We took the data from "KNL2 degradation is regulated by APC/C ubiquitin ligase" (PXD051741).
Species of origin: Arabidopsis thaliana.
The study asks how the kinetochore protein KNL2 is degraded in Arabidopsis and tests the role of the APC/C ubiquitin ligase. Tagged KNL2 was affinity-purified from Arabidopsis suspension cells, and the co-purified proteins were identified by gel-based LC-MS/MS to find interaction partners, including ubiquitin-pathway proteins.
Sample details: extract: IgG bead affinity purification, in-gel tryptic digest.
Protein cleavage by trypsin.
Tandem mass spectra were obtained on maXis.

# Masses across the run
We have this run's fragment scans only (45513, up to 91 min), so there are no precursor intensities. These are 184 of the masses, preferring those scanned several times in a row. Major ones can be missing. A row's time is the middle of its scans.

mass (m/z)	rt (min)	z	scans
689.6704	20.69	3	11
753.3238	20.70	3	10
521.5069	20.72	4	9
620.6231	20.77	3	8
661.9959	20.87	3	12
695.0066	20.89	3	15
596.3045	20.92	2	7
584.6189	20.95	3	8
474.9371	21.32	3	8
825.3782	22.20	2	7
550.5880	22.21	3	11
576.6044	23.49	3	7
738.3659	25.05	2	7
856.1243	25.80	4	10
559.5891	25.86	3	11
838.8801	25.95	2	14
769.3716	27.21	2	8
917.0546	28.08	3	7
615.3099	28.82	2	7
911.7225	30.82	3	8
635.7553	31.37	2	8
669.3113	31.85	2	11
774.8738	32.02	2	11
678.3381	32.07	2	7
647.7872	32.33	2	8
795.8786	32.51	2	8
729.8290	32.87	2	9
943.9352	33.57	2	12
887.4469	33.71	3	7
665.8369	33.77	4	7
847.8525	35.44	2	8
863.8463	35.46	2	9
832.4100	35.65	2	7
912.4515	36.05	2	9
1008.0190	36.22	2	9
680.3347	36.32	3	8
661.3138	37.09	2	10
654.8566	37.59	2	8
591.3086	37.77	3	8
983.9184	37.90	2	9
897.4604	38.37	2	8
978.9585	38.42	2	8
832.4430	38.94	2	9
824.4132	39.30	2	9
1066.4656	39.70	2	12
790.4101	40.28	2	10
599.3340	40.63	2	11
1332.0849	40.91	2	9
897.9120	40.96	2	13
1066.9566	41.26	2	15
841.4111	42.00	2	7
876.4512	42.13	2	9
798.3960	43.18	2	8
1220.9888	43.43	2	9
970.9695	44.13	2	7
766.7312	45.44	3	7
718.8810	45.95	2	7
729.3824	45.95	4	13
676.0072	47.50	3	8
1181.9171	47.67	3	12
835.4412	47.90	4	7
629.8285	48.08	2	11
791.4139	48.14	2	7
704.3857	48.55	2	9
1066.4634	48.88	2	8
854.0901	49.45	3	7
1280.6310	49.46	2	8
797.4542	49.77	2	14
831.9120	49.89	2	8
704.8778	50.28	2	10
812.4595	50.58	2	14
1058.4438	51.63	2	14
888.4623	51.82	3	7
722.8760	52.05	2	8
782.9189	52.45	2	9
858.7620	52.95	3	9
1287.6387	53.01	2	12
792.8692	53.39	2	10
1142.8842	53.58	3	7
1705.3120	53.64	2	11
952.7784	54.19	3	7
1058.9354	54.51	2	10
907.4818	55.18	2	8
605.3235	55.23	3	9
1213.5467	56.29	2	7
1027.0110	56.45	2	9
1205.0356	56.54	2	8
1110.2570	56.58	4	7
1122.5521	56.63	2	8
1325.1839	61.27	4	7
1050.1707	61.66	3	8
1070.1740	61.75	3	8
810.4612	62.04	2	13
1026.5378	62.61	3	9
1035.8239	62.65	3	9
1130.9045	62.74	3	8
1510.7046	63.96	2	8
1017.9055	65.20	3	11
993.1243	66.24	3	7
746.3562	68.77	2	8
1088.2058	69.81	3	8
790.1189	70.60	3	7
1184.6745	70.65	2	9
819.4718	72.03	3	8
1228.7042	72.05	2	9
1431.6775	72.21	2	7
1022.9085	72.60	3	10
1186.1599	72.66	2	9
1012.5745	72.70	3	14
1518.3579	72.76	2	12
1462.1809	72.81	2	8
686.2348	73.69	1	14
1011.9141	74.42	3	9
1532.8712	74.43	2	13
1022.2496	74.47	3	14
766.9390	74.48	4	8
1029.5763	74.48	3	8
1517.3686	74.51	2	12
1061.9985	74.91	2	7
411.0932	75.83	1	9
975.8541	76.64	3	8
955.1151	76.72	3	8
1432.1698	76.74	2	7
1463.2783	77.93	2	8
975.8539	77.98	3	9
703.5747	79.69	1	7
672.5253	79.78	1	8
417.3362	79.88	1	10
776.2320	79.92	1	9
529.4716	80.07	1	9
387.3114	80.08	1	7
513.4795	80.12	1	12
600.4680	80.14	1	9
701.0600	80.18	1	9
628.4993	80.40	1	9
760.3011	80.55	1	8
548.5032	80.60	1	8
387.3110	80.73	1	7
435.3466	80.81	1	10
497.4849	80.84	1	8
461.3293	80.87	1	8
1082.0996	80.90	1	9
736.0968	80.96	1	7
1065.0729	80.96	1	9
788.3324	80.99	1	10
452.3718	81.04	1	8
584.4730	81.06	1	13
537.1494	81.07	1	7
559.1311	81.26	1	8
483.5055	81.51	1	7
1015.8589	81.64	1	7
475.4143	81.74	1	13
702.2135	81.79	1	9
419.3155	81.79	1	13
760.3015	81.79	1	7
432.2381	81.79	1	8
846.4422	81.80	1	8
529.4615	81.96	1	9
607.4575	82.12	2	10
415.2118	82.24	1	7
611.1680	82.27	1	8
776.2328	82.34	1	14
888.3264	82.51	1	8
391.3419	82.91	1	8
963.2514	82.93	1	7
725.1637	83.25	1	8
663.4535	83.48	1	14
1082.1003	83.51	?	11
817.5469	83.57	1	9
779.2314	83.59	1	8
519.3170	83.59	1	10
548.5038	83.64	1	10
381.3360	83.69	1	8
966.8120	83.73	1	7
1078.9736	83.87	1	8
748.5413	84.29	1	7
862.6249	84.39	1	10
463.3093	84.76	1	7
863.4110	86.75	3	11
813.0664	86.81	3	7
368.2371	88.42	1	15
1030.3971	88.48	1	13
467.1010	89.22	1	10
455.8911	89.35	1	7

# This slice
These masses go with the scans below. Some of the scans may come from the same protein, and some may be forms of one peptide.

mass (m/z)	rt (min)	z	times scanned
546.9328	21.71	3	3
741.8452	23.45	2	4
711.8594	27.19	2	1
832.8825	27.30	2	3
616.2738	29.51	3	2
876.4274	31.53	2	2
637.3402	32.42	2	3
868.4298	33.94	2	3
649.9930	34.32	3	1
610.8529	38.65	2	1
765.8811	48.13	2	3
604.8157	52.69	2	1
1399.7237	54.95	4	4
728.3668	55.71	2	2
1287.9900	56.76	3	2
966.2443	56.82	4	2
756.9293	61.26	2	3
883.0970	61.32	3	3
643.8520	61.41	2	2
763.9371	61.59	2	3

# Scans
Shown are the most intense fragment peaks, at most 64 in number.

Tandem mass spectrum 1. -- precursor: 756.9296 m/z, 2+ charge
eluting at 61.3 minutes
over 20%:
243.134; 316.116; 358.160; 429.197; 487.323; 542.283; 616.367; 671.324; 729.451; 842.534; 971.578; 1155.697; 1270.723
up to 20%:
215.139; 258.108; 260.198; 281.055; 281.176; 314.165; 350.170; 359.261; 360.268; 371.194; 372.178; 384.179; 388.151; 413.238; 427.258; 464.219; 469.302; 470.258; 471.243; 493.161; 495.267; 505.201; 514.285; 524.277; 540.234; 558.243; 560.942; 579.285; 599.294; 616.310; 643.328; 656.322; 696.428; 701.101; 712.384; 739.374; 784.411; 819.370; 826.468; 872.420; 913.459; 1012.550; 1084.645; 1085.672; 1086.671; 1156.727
Putative IDs: {"IEDAIEILEQVLK": 0.99}
Labelled peaks:
mz,ion
971.578,y8+
429.197,b4+
729.451,y6+
1270.723,y11+
842.534,y7+
616.367,y5+
542.283,b5+
316.116,internal EDA
243.134,b2+
358.160,b3+
1155.697,y10+
487.323,y4+
671.324,b6+
215.139,a2+
470.258,internal LEQV
514.285,a5+
371.194,internal LEQ
469.302,internal IEIL
260.198,y2+
359.261,y3+
524.277,b5-H2O+
258.108,internal EQ
427.258,internal AIEI
784.411,b7+
643.328,a6+

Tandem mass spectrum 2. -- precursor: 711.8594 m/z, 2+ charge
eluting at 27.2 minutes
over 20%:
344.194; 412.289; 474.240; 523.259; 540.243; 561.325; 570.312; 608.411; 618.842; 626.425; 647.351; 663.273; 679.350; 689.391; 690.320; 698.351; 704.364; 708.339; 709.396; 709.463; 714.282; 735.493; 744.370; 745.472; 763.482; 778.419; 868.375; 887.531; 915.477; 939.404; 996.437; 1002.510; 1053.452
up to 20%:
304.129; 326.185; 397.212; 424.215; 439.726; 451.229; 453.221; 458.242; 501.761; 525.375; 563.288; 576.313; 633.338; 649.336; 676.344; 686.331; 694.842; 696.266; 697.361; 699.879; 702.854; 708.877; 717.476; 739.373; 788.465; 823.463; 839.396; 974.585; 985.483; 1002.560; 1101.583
Putative IDs: {"ASYVSHVNNYLR": 0.99}
Labelled peaks:
mz,ion
1002.510,y8+
915.477,y7+
679.350,y5+
778.419,y6+
744.370,b7+
458.242,y7++
676.344,y11++
304.129,b3-H2O+
501.761,y8++
1101.583,y9+
702.854,parent-H2O++
985.483,y8-NH3+

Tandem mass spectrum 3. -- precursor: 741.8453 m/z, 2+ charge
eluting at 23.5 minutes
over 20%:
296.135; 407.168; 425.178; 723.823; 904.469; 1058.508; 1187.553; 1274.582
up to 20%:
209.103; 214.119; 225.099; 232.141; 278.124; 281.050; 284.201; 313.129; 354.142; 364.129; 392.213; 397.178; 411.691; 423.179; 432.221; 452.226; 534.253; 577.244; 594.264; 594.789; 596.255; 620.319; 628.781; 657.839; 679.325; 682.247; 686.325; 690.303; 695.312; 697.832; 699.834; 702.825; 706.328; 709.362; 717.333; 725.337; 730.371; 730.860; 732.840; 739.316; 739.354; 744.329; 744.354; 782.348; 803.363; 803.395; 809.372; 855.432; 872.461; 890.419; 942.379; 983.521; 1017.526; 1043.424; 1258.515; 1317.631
Putative IDs: {"AHSEPASLEEAADR": 0.99}
Labelled peaks:
mz,ion
1058.508,y10+
1274.582,y12+
425.178,b4+
296.135,b3+
1187.553,y11+
407.168,b4-H2O+
732.840,parent-H2O++
209.103,b2+
706.328,y13++
354.142,internal HSE
690.303,y6+
803.395,y7+
890.419,y8+
432.221,y4+
225.099,internal HS
278.124,b3-H2O+

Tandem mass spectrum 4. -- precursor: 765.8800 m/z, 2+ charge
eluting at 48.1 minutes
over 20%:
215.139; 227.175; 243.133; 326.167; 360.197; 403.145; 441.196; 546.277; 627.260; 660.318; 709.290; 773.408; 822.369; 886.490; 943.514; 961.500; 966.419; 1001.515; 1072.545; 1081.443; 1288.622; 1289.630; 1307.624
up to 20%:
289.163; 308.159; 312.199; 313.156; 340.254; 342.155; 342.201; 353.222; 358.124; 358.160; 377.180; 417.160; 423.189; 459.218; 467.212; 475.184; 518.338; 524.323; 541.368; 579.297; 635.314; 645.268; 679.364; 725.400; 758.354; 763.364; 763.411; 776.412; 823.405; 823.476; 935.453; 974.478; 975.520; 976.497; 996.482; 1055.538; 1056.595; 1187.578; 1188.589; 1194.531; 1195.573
Putative IDs: {"EITDADILNWANR": 0.99}
Labelled peaks:
mz,ion
773.408,y6+
1001.515,y8+
660.318,y5+
1289.630,y11+ iso1
886.490,y7+
215.139,a2+
1072.545,y9+
403.145,internal TDAD
1288.622,y11+
326.167,b3-H2O+
227.175,internal IL
546.277,y4+
243.133,b2+
441.196,b4-H2O+
360.197,y3+
627.260,b6-H2O+
645.268,b6+
1188.589,y10+ iso1
1187.578,y10+
758.354,b7+
342.201,internal DIL
1055.538,y9-NH3+
289.163,y2+

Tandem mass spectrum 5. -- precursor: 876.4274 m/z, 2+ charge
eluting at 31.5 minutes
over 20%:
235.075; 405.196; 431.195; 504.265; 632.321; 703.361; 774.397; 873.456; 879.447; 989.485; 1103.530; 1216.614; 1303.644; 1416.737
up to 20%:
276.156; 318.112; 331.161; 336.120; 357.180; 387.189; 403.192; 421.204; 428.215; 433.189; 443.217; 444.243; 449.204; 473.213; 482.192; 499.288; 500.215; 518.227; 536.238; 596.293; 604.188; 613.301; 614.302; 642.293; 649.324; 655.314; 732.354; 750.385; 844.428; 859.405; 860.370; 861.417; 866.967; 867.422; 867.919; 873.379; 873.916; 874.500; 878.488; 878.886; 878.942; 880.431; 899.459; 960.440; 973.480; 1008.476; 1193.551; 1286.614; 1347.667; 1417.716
Putative IDs: {"M[+15.9949]STISLNNTAAQVEEK": 0.99}
Labelled peaks:
mz,ion
1303.644,y12+
1103.530,y10+
431.195,b4-H2O+
405.196,y3+
989.485,y9+
1216.614,y11+
774.397,y7+
703.361,y6+
632.321,y5+
504.265,y4+
1416.737,y13+
235.075,b2+
867.919,parent-NH3++
518.227,b5-H2O+
387.189,y3-H2O+
318.112,b3-H2O+
336.120,b3+
536.238,b5+
449.204,b4+
276.156,y2+
750.385,y14-H2O++
859.405,b8-H2O+
1286.614,y12-NH3+
867.422,parent-H2O++
860.370,b8-NH3+
960.440,b9-H2O+
649.324,b6+
1347.667,b13+
844.428,parent-CH4SO++
428.215,internal AQVE

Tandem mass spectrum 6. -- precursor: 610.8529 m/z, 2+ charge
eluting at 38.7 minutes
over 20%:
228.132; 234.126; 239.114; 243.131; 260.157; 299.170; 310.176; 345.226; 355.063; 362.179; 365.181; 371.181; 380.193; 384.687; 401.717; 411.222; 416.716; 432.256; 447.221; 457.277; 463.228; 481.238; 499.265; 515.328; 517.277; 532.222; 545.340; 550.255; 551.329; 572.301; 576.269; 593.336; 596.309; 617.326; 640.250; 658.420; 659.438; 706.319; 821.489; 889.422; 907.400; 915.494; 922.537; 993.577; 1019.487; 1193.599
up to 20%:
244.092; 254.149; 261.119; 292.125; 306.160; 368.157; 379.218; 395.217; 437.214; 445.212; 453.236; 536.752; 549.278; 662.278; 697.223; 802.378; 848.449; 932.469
Putative IDs: {"LNATYIISVAR": 0.99}
Labelled peaks:
mz,ion
821.489,y7+
658.420,y6+
545.340,y5+
922.537,y8+
993.577,y9+
228.132,b2+
345.226,y3+
432.256,y4+
299.170,b3+

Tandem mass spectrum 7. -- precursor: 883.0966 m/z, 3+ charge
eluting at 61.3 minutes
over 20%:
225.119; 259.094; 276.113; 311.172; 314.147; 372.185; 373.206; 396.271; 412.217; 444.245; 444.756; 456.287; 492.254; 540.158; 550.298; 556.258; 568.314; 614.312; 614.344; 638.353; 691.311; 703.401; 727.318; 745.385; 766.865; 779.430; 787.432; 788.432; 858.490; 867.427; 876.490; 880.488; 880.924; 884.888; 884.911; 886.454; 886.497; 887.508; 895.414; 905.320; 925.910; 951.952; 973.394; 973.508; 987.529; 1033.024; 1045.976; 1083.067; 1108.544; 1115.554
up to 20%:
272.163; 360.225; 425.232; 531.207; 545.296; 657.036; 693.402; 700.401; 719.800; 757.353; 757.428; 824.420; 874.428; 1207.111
Putative IDs: {"TPSLFQLVDDTQDAEELMGLAPEK": 0.90}
Labelled peaks:
mz,ion
745.385,y7+
444.245,y4+
373.206,y3+
886.497,b8+
987.529,y9+
614.344,y6+
858.490,y8+
787.432,b7+
757.353,y14-H2O++

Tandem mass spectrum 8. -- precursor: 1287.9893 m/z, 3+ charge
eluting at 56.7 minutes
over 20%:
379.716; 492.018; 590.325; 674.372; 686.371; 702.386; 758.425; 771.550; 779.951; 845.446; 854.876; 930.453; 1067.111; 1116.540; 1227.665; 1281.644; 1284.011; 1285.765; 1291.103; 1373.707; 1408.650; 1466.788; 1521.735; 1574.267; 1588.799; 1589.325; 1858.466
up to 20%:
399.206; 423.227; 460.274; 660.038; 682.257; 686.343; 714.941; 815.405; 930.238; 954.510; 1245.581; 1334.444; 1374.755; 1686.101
Putative IDs: {"IYNKPVPGTTVEEIAGGLTEISAIYESVDEPEEALK": 0.90}
Labelled peaks:
mz,ion
1588.799,b30++
1227.665,b24++
1373.707,b26++
686.371,y6+
1408.650,y12+
1116.540,y10+
1466.788,b28++
930.453,y8+
1521.735,y13+
1574.267,y30++
460.274,y4+
815.405,y7+
1245.581,y11+
399.206,y7-H2O++

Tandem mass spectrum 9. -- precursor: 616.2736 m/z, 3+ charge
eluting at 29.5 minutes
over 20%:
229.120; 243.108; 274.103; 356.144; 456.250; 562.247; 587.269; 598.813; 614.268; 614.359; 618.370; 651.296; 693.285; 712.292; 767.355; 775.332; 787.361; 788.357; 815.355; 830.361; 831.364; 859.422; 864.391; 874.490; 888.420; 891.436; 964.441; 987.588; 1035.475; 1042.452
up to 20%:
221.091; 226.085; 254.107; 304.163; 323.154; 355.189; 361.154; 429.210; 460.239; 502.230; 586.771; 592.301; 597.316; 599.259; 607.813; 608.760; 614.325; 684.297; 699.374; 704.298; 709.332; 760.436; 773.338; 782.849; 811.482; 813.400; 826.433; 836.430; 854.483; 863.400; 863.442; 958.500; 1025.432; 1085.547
Putative IDs: {"ANSC[+57.0215]IEHATGIMEEER": 0.99}
Labelled peaks:
mz,ion
693.285,y5+
831.364,y14++
562.247,y4+
788.357,y6-H2O+
964.441,y8+
1035.475,y9+
651.296,y11++
587.269,y10++ iso1
863.400,y7+
361.154,internal SC[+57.0215]I
304.163,y2+
586.771,y10++

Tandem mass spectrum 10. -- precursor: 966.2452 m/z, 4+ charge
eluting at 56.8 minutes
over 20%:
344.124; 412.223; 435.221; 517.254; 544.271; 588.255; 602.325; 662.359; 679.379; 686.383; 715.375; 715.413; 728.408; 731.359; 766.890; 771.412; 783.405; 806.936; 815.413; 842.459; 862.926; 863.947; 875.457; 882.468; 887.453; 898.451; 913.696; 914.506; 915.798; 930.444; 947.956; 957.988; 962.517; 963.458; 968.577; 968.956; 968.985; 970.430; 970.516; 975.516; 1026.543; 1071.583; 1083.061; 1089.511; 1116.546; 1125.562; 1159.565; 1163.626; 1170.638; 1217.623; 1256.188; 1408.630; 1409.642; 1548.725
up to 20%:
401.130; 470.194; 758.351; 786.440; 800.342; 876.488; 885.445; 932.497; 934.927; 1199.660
The same neutral mass as scan 8, in a different charge state and at about the same time. The peaks in common include that scan's y6+, y7+, y8+, y10+ and y12+.
Putative IDs: {"IYNKPVPGTTVEEIAGGLTEISAIYESVDEPEEALK": 0.90}
Labelled peaks:
mz,ion
930.444,y8+
771.412,b14++
806.936,b15++
1116.546,y10+
815.413,y7+
715.413,b6+
1125.562,y21++
1170.638,b11+
686.383,y6+
1409.642,y12+ iso1
962.517,b19-NH3++
863.947,b17++
1408.630,y12+
435.221,internal SAIY
1217.623,y23++
1071.583,b10+
1083.061,b21-H2O++
1026.543,b20-H2O++

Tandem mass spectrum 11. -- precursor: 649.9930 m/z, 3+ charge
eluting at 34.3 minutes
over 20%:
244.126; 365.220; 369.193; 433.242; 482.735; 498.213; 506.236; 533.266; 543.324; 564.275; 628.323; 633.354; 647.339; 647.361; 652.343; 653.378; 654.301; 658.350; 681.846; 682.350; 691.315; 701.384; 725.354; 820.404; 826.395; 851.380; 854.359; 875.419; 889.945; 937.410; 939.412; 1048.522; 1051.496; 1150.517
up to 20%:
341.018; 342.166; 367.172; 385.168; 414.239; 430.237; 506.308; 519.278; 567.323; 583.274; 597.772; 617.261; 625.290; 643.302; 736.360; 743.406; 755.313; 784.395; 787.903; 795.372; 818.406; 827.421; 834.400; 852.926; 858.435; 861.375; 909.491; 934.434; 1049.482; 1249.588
Putative IDs: {"VVNWSLVTNGETEEDKK": 0.99}
Labelled peaks:
mz,ion
875.419,y15++
725.354,y13++
1150.517,y10+
682.350,b6-NH3+
681.846,y12++
625.290,y11++
861.375,y7-NH3+
1049.482,y9+
818.406,y14++
1249.588,y11+
519.278,y4+

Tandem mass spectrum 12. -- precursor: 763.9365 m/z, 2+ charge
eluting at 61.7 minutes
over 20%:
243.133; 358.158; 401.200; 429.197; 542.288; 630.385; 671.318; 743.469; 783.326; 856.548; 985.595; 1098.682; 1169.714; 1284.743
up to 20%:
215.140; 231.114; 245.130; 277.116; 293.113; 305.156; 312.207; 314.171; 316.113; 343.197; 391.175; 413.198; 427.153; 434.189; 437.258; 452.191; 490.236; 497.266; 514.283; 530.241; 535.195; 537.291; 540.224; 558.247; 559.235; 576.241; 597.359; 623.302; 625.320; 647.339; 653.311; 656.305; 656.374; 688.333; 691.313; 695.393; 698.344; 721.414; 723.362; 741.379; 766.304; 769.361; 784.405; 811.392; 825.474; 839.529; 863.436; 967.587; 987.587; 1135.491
Relative to scan 1, the neutral mass is about 14.01 Da heavier. Recurring here: scan 1's b2+, b3+, b4+, b5+, b6+ and b7+. Shifted by that mass: scan 1's y5+ to 630.385, y6+ to 743.469, y7+ to 856.548, y8+ to 985.595, y10+ to 1169.714.
Putative IDs: {"IEDAIEILE[+14.0157]QVLK": 0.80, "IEDAIEILEQVLK[+14.0157]": 0.05}
Labelled peaks (first sequence):
mz,ion
985.595,y8+
429.197,b4+
743.469,y6+
358.158,b3+
1284.743,y11+
856.548,y7+
1098.682,y9+
630.385,y5+
243.133,b2+
1169.714,y10+
671.318,b6+
542.288,b5+
401.200,a4+
316.113,internal EDA
215.140,a2+
314.171,internal AIE
784.405,b7+
967.587,y8-H2O+
653.311,b6-H2O+
839.529,y7-NH3+

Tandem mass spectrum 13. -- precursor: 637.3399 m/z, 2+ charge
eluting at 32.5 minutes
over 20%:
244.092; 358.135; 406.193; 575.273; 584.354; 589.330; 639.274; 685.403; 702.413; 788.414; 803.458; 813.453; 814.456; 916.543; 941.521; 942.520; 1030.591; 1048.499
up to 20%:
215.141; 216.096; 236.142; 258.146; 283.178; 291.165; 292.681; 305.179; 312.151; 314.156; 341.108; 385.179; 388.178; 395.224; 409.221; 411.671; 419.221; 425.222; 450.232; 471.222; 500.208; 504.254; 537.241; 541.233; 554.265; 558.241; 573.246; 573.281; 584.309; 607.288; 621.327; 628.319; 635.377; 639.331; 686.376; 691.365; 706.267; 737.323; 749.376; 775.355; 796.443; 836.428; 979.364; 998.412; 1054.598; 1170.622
Putative IDs: {"NENLTLGLNSAK": 0.99}
Labelled peaks:
mz,ion
589.330,y6+
803.458,y8+
1030.591,y10+
702.413,y7+
244.092,b2+
358.135,b3+
916.543,y9+
341.108,b3-NH3+
305.179,y3+
471.222,b4+
554.265,b5-H2O+
419.221,y4+
216.096,a2+

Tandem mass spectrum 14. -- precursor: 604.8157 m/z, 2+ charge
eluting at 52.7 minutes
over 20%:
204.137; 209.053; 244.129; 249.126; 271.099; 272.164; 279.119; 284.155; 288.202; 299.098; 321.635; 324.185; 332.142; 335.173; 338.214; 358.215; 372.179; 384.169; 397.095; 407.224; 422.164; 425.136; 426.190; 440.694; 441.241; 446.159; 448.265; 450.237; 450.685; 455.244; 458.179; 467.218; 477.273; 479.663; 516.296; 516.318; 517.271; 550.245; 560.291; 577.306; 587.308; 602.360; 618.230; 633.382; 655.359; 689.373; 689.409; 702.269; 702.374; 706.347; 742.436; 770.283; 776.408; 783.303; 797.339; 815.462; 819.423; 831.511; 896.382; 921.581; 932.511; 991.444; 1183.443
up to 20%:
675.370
Putative IDs: {"EFLIEEIMGK": 0.99}
Labelled peaks:
mz,ion
335.173,y3+
249.126,a2+
819.423,y7+
372.179,internal IEE
706.347,y6+
932.511,y8+
577.306,y5+
448.265,y4+
204.137,y2+

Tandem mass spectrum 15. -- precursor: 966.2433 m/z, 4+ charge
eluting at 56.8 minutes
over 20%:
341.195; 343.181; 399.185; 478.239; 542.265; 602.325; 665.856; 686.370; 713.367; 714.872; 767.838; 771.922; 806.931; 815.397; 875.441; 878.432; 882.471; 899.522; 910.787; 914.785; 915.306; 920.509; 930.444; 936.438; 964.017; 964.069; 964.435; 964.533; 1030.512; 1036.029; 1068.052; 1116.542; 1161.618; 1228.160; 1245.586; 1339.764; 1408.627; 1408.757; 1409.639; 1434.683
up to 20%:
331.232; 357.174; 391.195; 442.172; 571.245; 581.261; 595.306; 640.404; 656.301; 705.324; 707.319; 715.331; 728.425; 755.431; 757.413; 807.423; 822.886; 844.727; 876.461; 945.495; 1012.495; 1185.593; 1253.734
Same neutral mass as scan 8, at another charge and at about the same time. The peaks in common include scan 8's y6+, y8+, y10+, y11+ and y12+.
Putative IDs: {"IYNKPVPGTTVEEIAGGLTEISAIYESVDEPEEALK": 0.90}
Labelled peaks:
mz,ion
930.444,y8+
686.370,y6+
1245.586,y11+
714.872,b13++
1408.627,y12+
920.509,b18++
806.931,b15++
1116.542,y10+
1012.495,y9-NH3+
331.232,y3+
391.195,b3+
357.174,internal PGTT

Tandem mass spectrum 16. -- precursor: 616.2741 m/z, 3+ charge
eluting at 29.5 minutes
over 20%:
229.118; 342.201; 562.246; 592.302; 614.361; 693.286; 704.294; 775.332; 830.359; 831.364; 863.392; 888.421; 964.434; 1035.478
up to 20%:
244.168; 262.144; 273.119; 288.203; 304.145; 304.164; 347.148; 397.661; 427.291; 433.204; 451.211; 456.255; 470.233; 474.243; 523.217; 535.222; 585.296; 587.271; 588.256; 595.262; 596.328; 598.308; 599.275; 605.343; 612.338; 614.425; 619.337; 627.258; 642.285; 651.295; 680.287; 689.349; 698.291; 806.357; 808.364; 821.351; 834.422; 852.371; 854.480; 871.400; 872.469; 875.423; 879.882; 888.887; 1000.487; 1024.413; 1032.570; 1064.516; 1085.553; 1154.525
Same precursor as scan 9 and at about the same time. The peaks in common include that scan's y2+, y4+, y5+, y7+, y8+, y9+, y11++ and y14++.
Putative IDs: {"ANSC[+57.0215]IEHATGIMEEER": 0.99}
Labelled peaks:
mz,ion
693.286,y5+
562.246,y4+
831.364,y14++
964.434,y8+
863.392,y7+
1035.478,y9+
651.295,y11++
879.882,y15-NH3++
397.661,b7-H2O++
433.204,y3+
347.148,y5++
273.119,b3+
642.285,y11-H2O++
1024.413,b10-NH3+
1154.525,b11+
304.164,y2+

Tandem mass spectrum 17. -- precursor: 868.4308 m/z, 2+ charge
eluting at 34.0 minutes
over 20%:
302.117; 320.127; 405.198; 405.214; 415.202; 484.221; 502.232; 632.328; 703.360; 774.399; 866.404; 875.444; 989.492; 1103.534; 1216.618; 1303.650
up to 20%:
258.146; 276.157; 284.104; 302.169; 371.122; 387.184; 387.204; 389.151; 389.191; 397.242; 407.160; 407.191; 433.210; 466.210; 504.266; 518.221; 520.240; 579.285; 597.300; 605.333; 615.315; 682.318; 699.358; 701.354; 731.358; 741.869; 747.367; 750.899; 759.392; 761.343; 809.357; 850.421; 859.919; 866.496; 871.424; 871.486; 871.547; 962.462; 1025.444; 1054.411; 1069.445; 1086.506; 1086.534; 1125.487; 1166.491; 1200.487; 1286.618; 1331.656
Relative to scan 5, the neutral mass is about 15.99 Da lighter. The peaks in common include scan 5's y4+, y5+, y6+, y7+, y9+, y10+, y11+ and y12+. Moved by the same mass: that scan's b3+ to 320.127, b4+ to 433.210, b5+ to 520.240, b13+ to 1331.656.
Putative IDs: {"MSTISLNNTAAQVEEK": 0.99}
Labelled peaks:
mz,ion
1303.650,y12+
1103.534,y10+
1216.618,y11+
989.492,y9+
302.117,b3-H2O+
875.444,y8+
774.399,y7+
632.328,y5+
405.198,y3+
415.202,b4-H2O+
703.360,y6+
405.214,a4+
320.127,b3+
502.232,b5-H2O+
433.210,b4+
504.266,y4+
615.315,b6-H2O+
387.184,y3-H2O+
1286.618,y12-NH3+
276.157,y2+
859.919,parent-NH3++
258.146,y2-H2O+
302.169,internal STI
1086.534,b11-H2O+
520.240,b5+
747.367,b7+
1086.506,y10-NH3+
759.392,y14++
962.462,b9+
1331.656,b13+

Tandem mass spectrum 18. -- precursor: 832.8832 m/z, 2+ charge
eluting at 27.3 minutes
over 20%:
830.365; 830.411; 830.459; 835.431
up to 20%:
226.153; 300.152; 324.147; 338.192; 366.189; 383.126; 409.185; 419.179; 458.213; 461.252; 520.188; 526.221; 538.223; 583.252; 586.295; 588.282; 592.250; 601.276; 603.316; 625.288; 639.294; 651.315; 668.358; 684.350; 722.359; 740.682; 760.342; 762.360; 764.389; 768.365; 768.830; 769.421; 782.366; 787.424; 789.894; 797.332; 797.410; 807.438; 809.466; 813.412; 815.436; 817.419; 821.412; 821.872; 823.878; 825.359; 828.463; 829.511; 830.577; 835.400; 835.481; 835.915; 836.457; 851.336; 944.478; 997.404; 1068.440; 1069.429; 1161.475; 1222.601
Putative IDs: {"KPEEIAFEEEC[+57.0215]QR": 0.90}
Labelled peaks:
mz,ion
823.878,parent-H2O++
668.358,b6+
768.830,y12++
997.404,y7+
815.436,b7+
797.410,b7-H2O+
592.250,y4+
526.221,y8-NH3++
226.153,b2+
944.478,b8+
1068.440,y8+

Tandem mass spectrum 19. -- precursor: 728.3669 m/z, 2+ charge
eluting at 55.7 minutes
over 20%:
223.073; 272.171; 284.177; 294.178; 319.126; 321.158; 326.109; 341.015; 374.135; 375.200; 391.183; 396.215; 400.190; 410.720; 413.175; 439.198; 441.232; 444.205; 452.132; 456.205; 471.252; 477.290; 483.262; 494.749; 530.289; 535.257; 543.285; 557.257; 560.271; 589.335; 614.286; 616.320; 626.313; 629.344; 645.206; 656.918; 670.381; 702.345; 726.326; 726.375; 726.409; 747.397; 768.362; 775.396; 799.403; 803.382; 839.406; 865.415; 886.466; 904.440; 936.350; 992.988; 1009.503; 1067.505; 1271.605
Putative IDs: {"IADFGLASFFDPR": 0.99}
Labelled peaks:
mz,ion
1271.605,y11+
272.171,y2+
768.362,y6+
839.406,y7+
747.397,a8+
775.396,b8+
1009.503,y9+
904.440,b9-H2O+

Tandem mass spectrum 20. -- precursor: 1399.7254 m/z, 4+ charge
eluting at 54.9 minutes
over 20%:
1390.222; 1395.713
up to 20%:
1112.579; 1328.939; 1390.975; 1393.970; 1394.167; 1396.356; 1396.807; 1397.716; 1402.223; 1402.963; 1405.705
Putative IDs: none found

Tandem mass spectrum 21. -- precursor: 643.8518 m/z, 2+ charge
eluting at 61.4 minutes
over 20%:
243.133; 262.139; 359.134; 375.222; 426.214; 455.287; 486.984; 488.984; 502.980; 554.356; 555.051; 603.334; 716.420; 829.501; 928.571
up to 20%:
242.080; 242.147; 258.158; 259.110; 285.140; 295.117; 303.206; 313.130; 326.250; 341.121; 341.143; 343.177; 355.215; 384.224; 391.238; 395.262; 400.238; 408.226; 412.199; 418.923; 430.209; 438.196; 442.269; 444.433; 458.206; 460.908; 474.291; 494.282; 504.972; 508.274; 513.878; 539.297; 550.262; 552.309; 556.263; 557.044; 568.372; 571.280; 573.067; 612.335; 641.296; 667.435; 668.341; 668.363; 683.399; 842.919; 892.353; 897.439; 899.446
Putative IDs: {"N[+0.9840]GWVLLEVLDK": 0.98}
Labelled peaks:
mz,ion
829.501,y7+
359.134,b3+
455.287,internal VLLE
928.571,y8+
716.420,y6+
375.222,y3+
603.334,y5+
262.139,y2+
571.280,b5+
341.121,b3-H2O+
474.291,y4+
458.206,b4+
430.209,a4+
343.177,internal GWV

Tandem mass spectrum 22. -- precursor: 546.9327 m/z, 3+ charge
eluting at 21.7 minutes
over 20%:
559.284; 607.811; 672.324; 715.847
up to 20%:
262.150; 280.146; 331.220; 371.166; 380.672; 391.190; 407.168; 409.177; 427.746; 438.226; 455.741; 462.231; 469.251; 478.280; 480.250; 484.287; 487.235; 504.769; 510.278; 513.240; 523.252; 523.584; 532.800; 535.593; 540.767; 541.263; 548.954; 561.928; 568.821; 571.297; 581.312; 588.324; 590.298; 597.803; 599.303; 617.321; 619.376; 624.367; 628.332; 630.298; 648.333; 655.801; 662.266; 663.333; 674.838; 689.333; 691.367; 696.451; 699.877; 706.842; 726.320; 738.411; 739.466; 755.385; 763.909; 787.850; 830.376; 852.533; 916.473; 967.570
Putative IDs: {"AHSEPASLEEAADRR": 0.99}
Labelled peaks:
mz,ion
715.847,y13++
672.324,y12++
607.811,y11++
559.284,y10++
706.842,y13-H2O++
541.263,parent-NH3+++
480.250,y8++
599.303,y11-NH3++
663.333,y12-H2O++
407.168,b4-H2O+
588.324,y5+
571.297,y5-NH3+
331.220,y2+
523.252,y14+++

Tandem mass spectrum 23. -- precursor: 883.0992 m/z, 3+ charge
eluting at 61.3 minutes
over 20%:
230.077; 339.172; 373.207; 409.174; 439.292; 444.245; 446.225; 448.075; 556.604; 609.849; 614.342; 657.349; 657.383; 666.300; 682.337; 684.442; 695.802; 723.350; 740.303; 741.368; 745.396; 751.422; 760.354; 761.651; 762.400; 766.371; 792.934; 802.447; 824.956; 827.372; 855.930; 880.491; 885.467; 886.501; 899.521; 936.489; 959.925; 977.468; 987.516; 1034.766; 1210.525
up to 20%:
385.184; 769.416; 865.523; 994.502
Same precursor as scan 7 and at about the same time. Recurring here: scan 7's b8+, y3+, y4+, y6+, y7+ and y9+.
Putative IDs: {"TPSLFQLVDDTQDAEELMGLAPEK": 0.90}
Labelled peaks:
mz,ion
373.207,y3+
444.245,y4+
886.501,b8+
987.516,y9+
614.342,y6+
745.396,y7+
766.371,y14++
769.416,b7-H2O+

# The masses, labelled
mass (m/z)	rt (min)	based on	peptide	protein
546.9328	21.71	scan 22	AHSEPASLEEAADRR	KLCR1
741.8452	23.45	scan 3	AHSEPASLEEAADR	KLCR1
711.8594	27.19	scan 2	ASYVSHVNNYLR	FIM5
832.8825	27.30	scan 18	KPEEIAFEEEC[+57.0215]QR	Signal recognition particle subunit SRP68 (A0A178U844)
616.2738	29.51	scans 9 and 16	ANSC[+57.0215]IEHATGIMEEER	Signal recognition particle subunit SRP68 (A0A178U844)
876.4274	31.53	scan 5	M[+15.9949]STISLNNTAAQVEEK	Signal recognition particle subunit SRP68 (A0A178U844)
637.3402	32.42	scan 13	NENLTLGLNSAK	FIM5
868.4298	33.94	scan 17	MSTISLNNTAAQVEEK	Signal recognition particle subunit SRP68 (A0A178U844)
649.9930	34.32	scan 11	VVNWSLVTNGETEEDKK	FIM5
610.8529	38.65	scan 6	LNATYIISVAR	FIM5 (or a close relative)
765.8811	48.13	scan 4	EITDADILNWANR	FIM5
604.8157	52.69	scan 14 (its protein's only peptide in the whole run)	EFLIEEIMGK	APUM5 (rests on one peptide)
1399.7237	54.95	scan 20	unlabelled	-
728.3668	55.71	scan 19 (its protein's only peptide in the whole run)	IADFGLASFFDPR	hypothetical protein (A0A384L6A6) (rests on one peptide)
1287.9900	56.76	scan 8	IYNKPVPGTTVEEIAGGLTEISAIYESVDEPEEALK	KLCR1
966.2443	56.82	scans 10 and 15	IYNKPVPGTTVEEIAGGLTEISAIYESVDEPEEALK	KLCR1
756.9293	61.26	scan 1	IEDAIEILEQVLK	KLCR1
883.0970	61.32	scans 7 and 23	TPSLFQLVDDTQDAEELMGLAPEK	FIM5
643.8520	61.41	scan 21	N[+0.9840]GWVLLEVLDK	FIM5 (or a close relative)
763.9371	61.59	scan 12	IEDAIEILE[+14.0157]QVLK (site uncertain)	KLCR1

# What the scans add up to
- Scans 1, 3, 8, 10, 12, 15 and 22: 4 peptides of Protein KINESIN LIGHT CHAIN-RELATED 1 (KLCR1, O81629). These scans cover residues 257-271, 378-413 and 532-544 of its 609 residues.
- Scans 2, 4, 6, 7, 11, 13, 21 and 23: 7 peptides of Fimbrin-5 (FIM5, Q9FKI0). These scans cover residues 126-137, 194-205, 248-271, 420-430, 513-525 and 561-588 of its 687 residues. 2 of the peptides could also come from a close relative.
- Scans 5, 9, 16, 17 and 18: 3 peptides of Signal recognition particle subunit SRP68 (AXX17_At5g61470, A0A178U844). These scans cover residues 415-427, 494-509 and 518-533 of its 605 residues.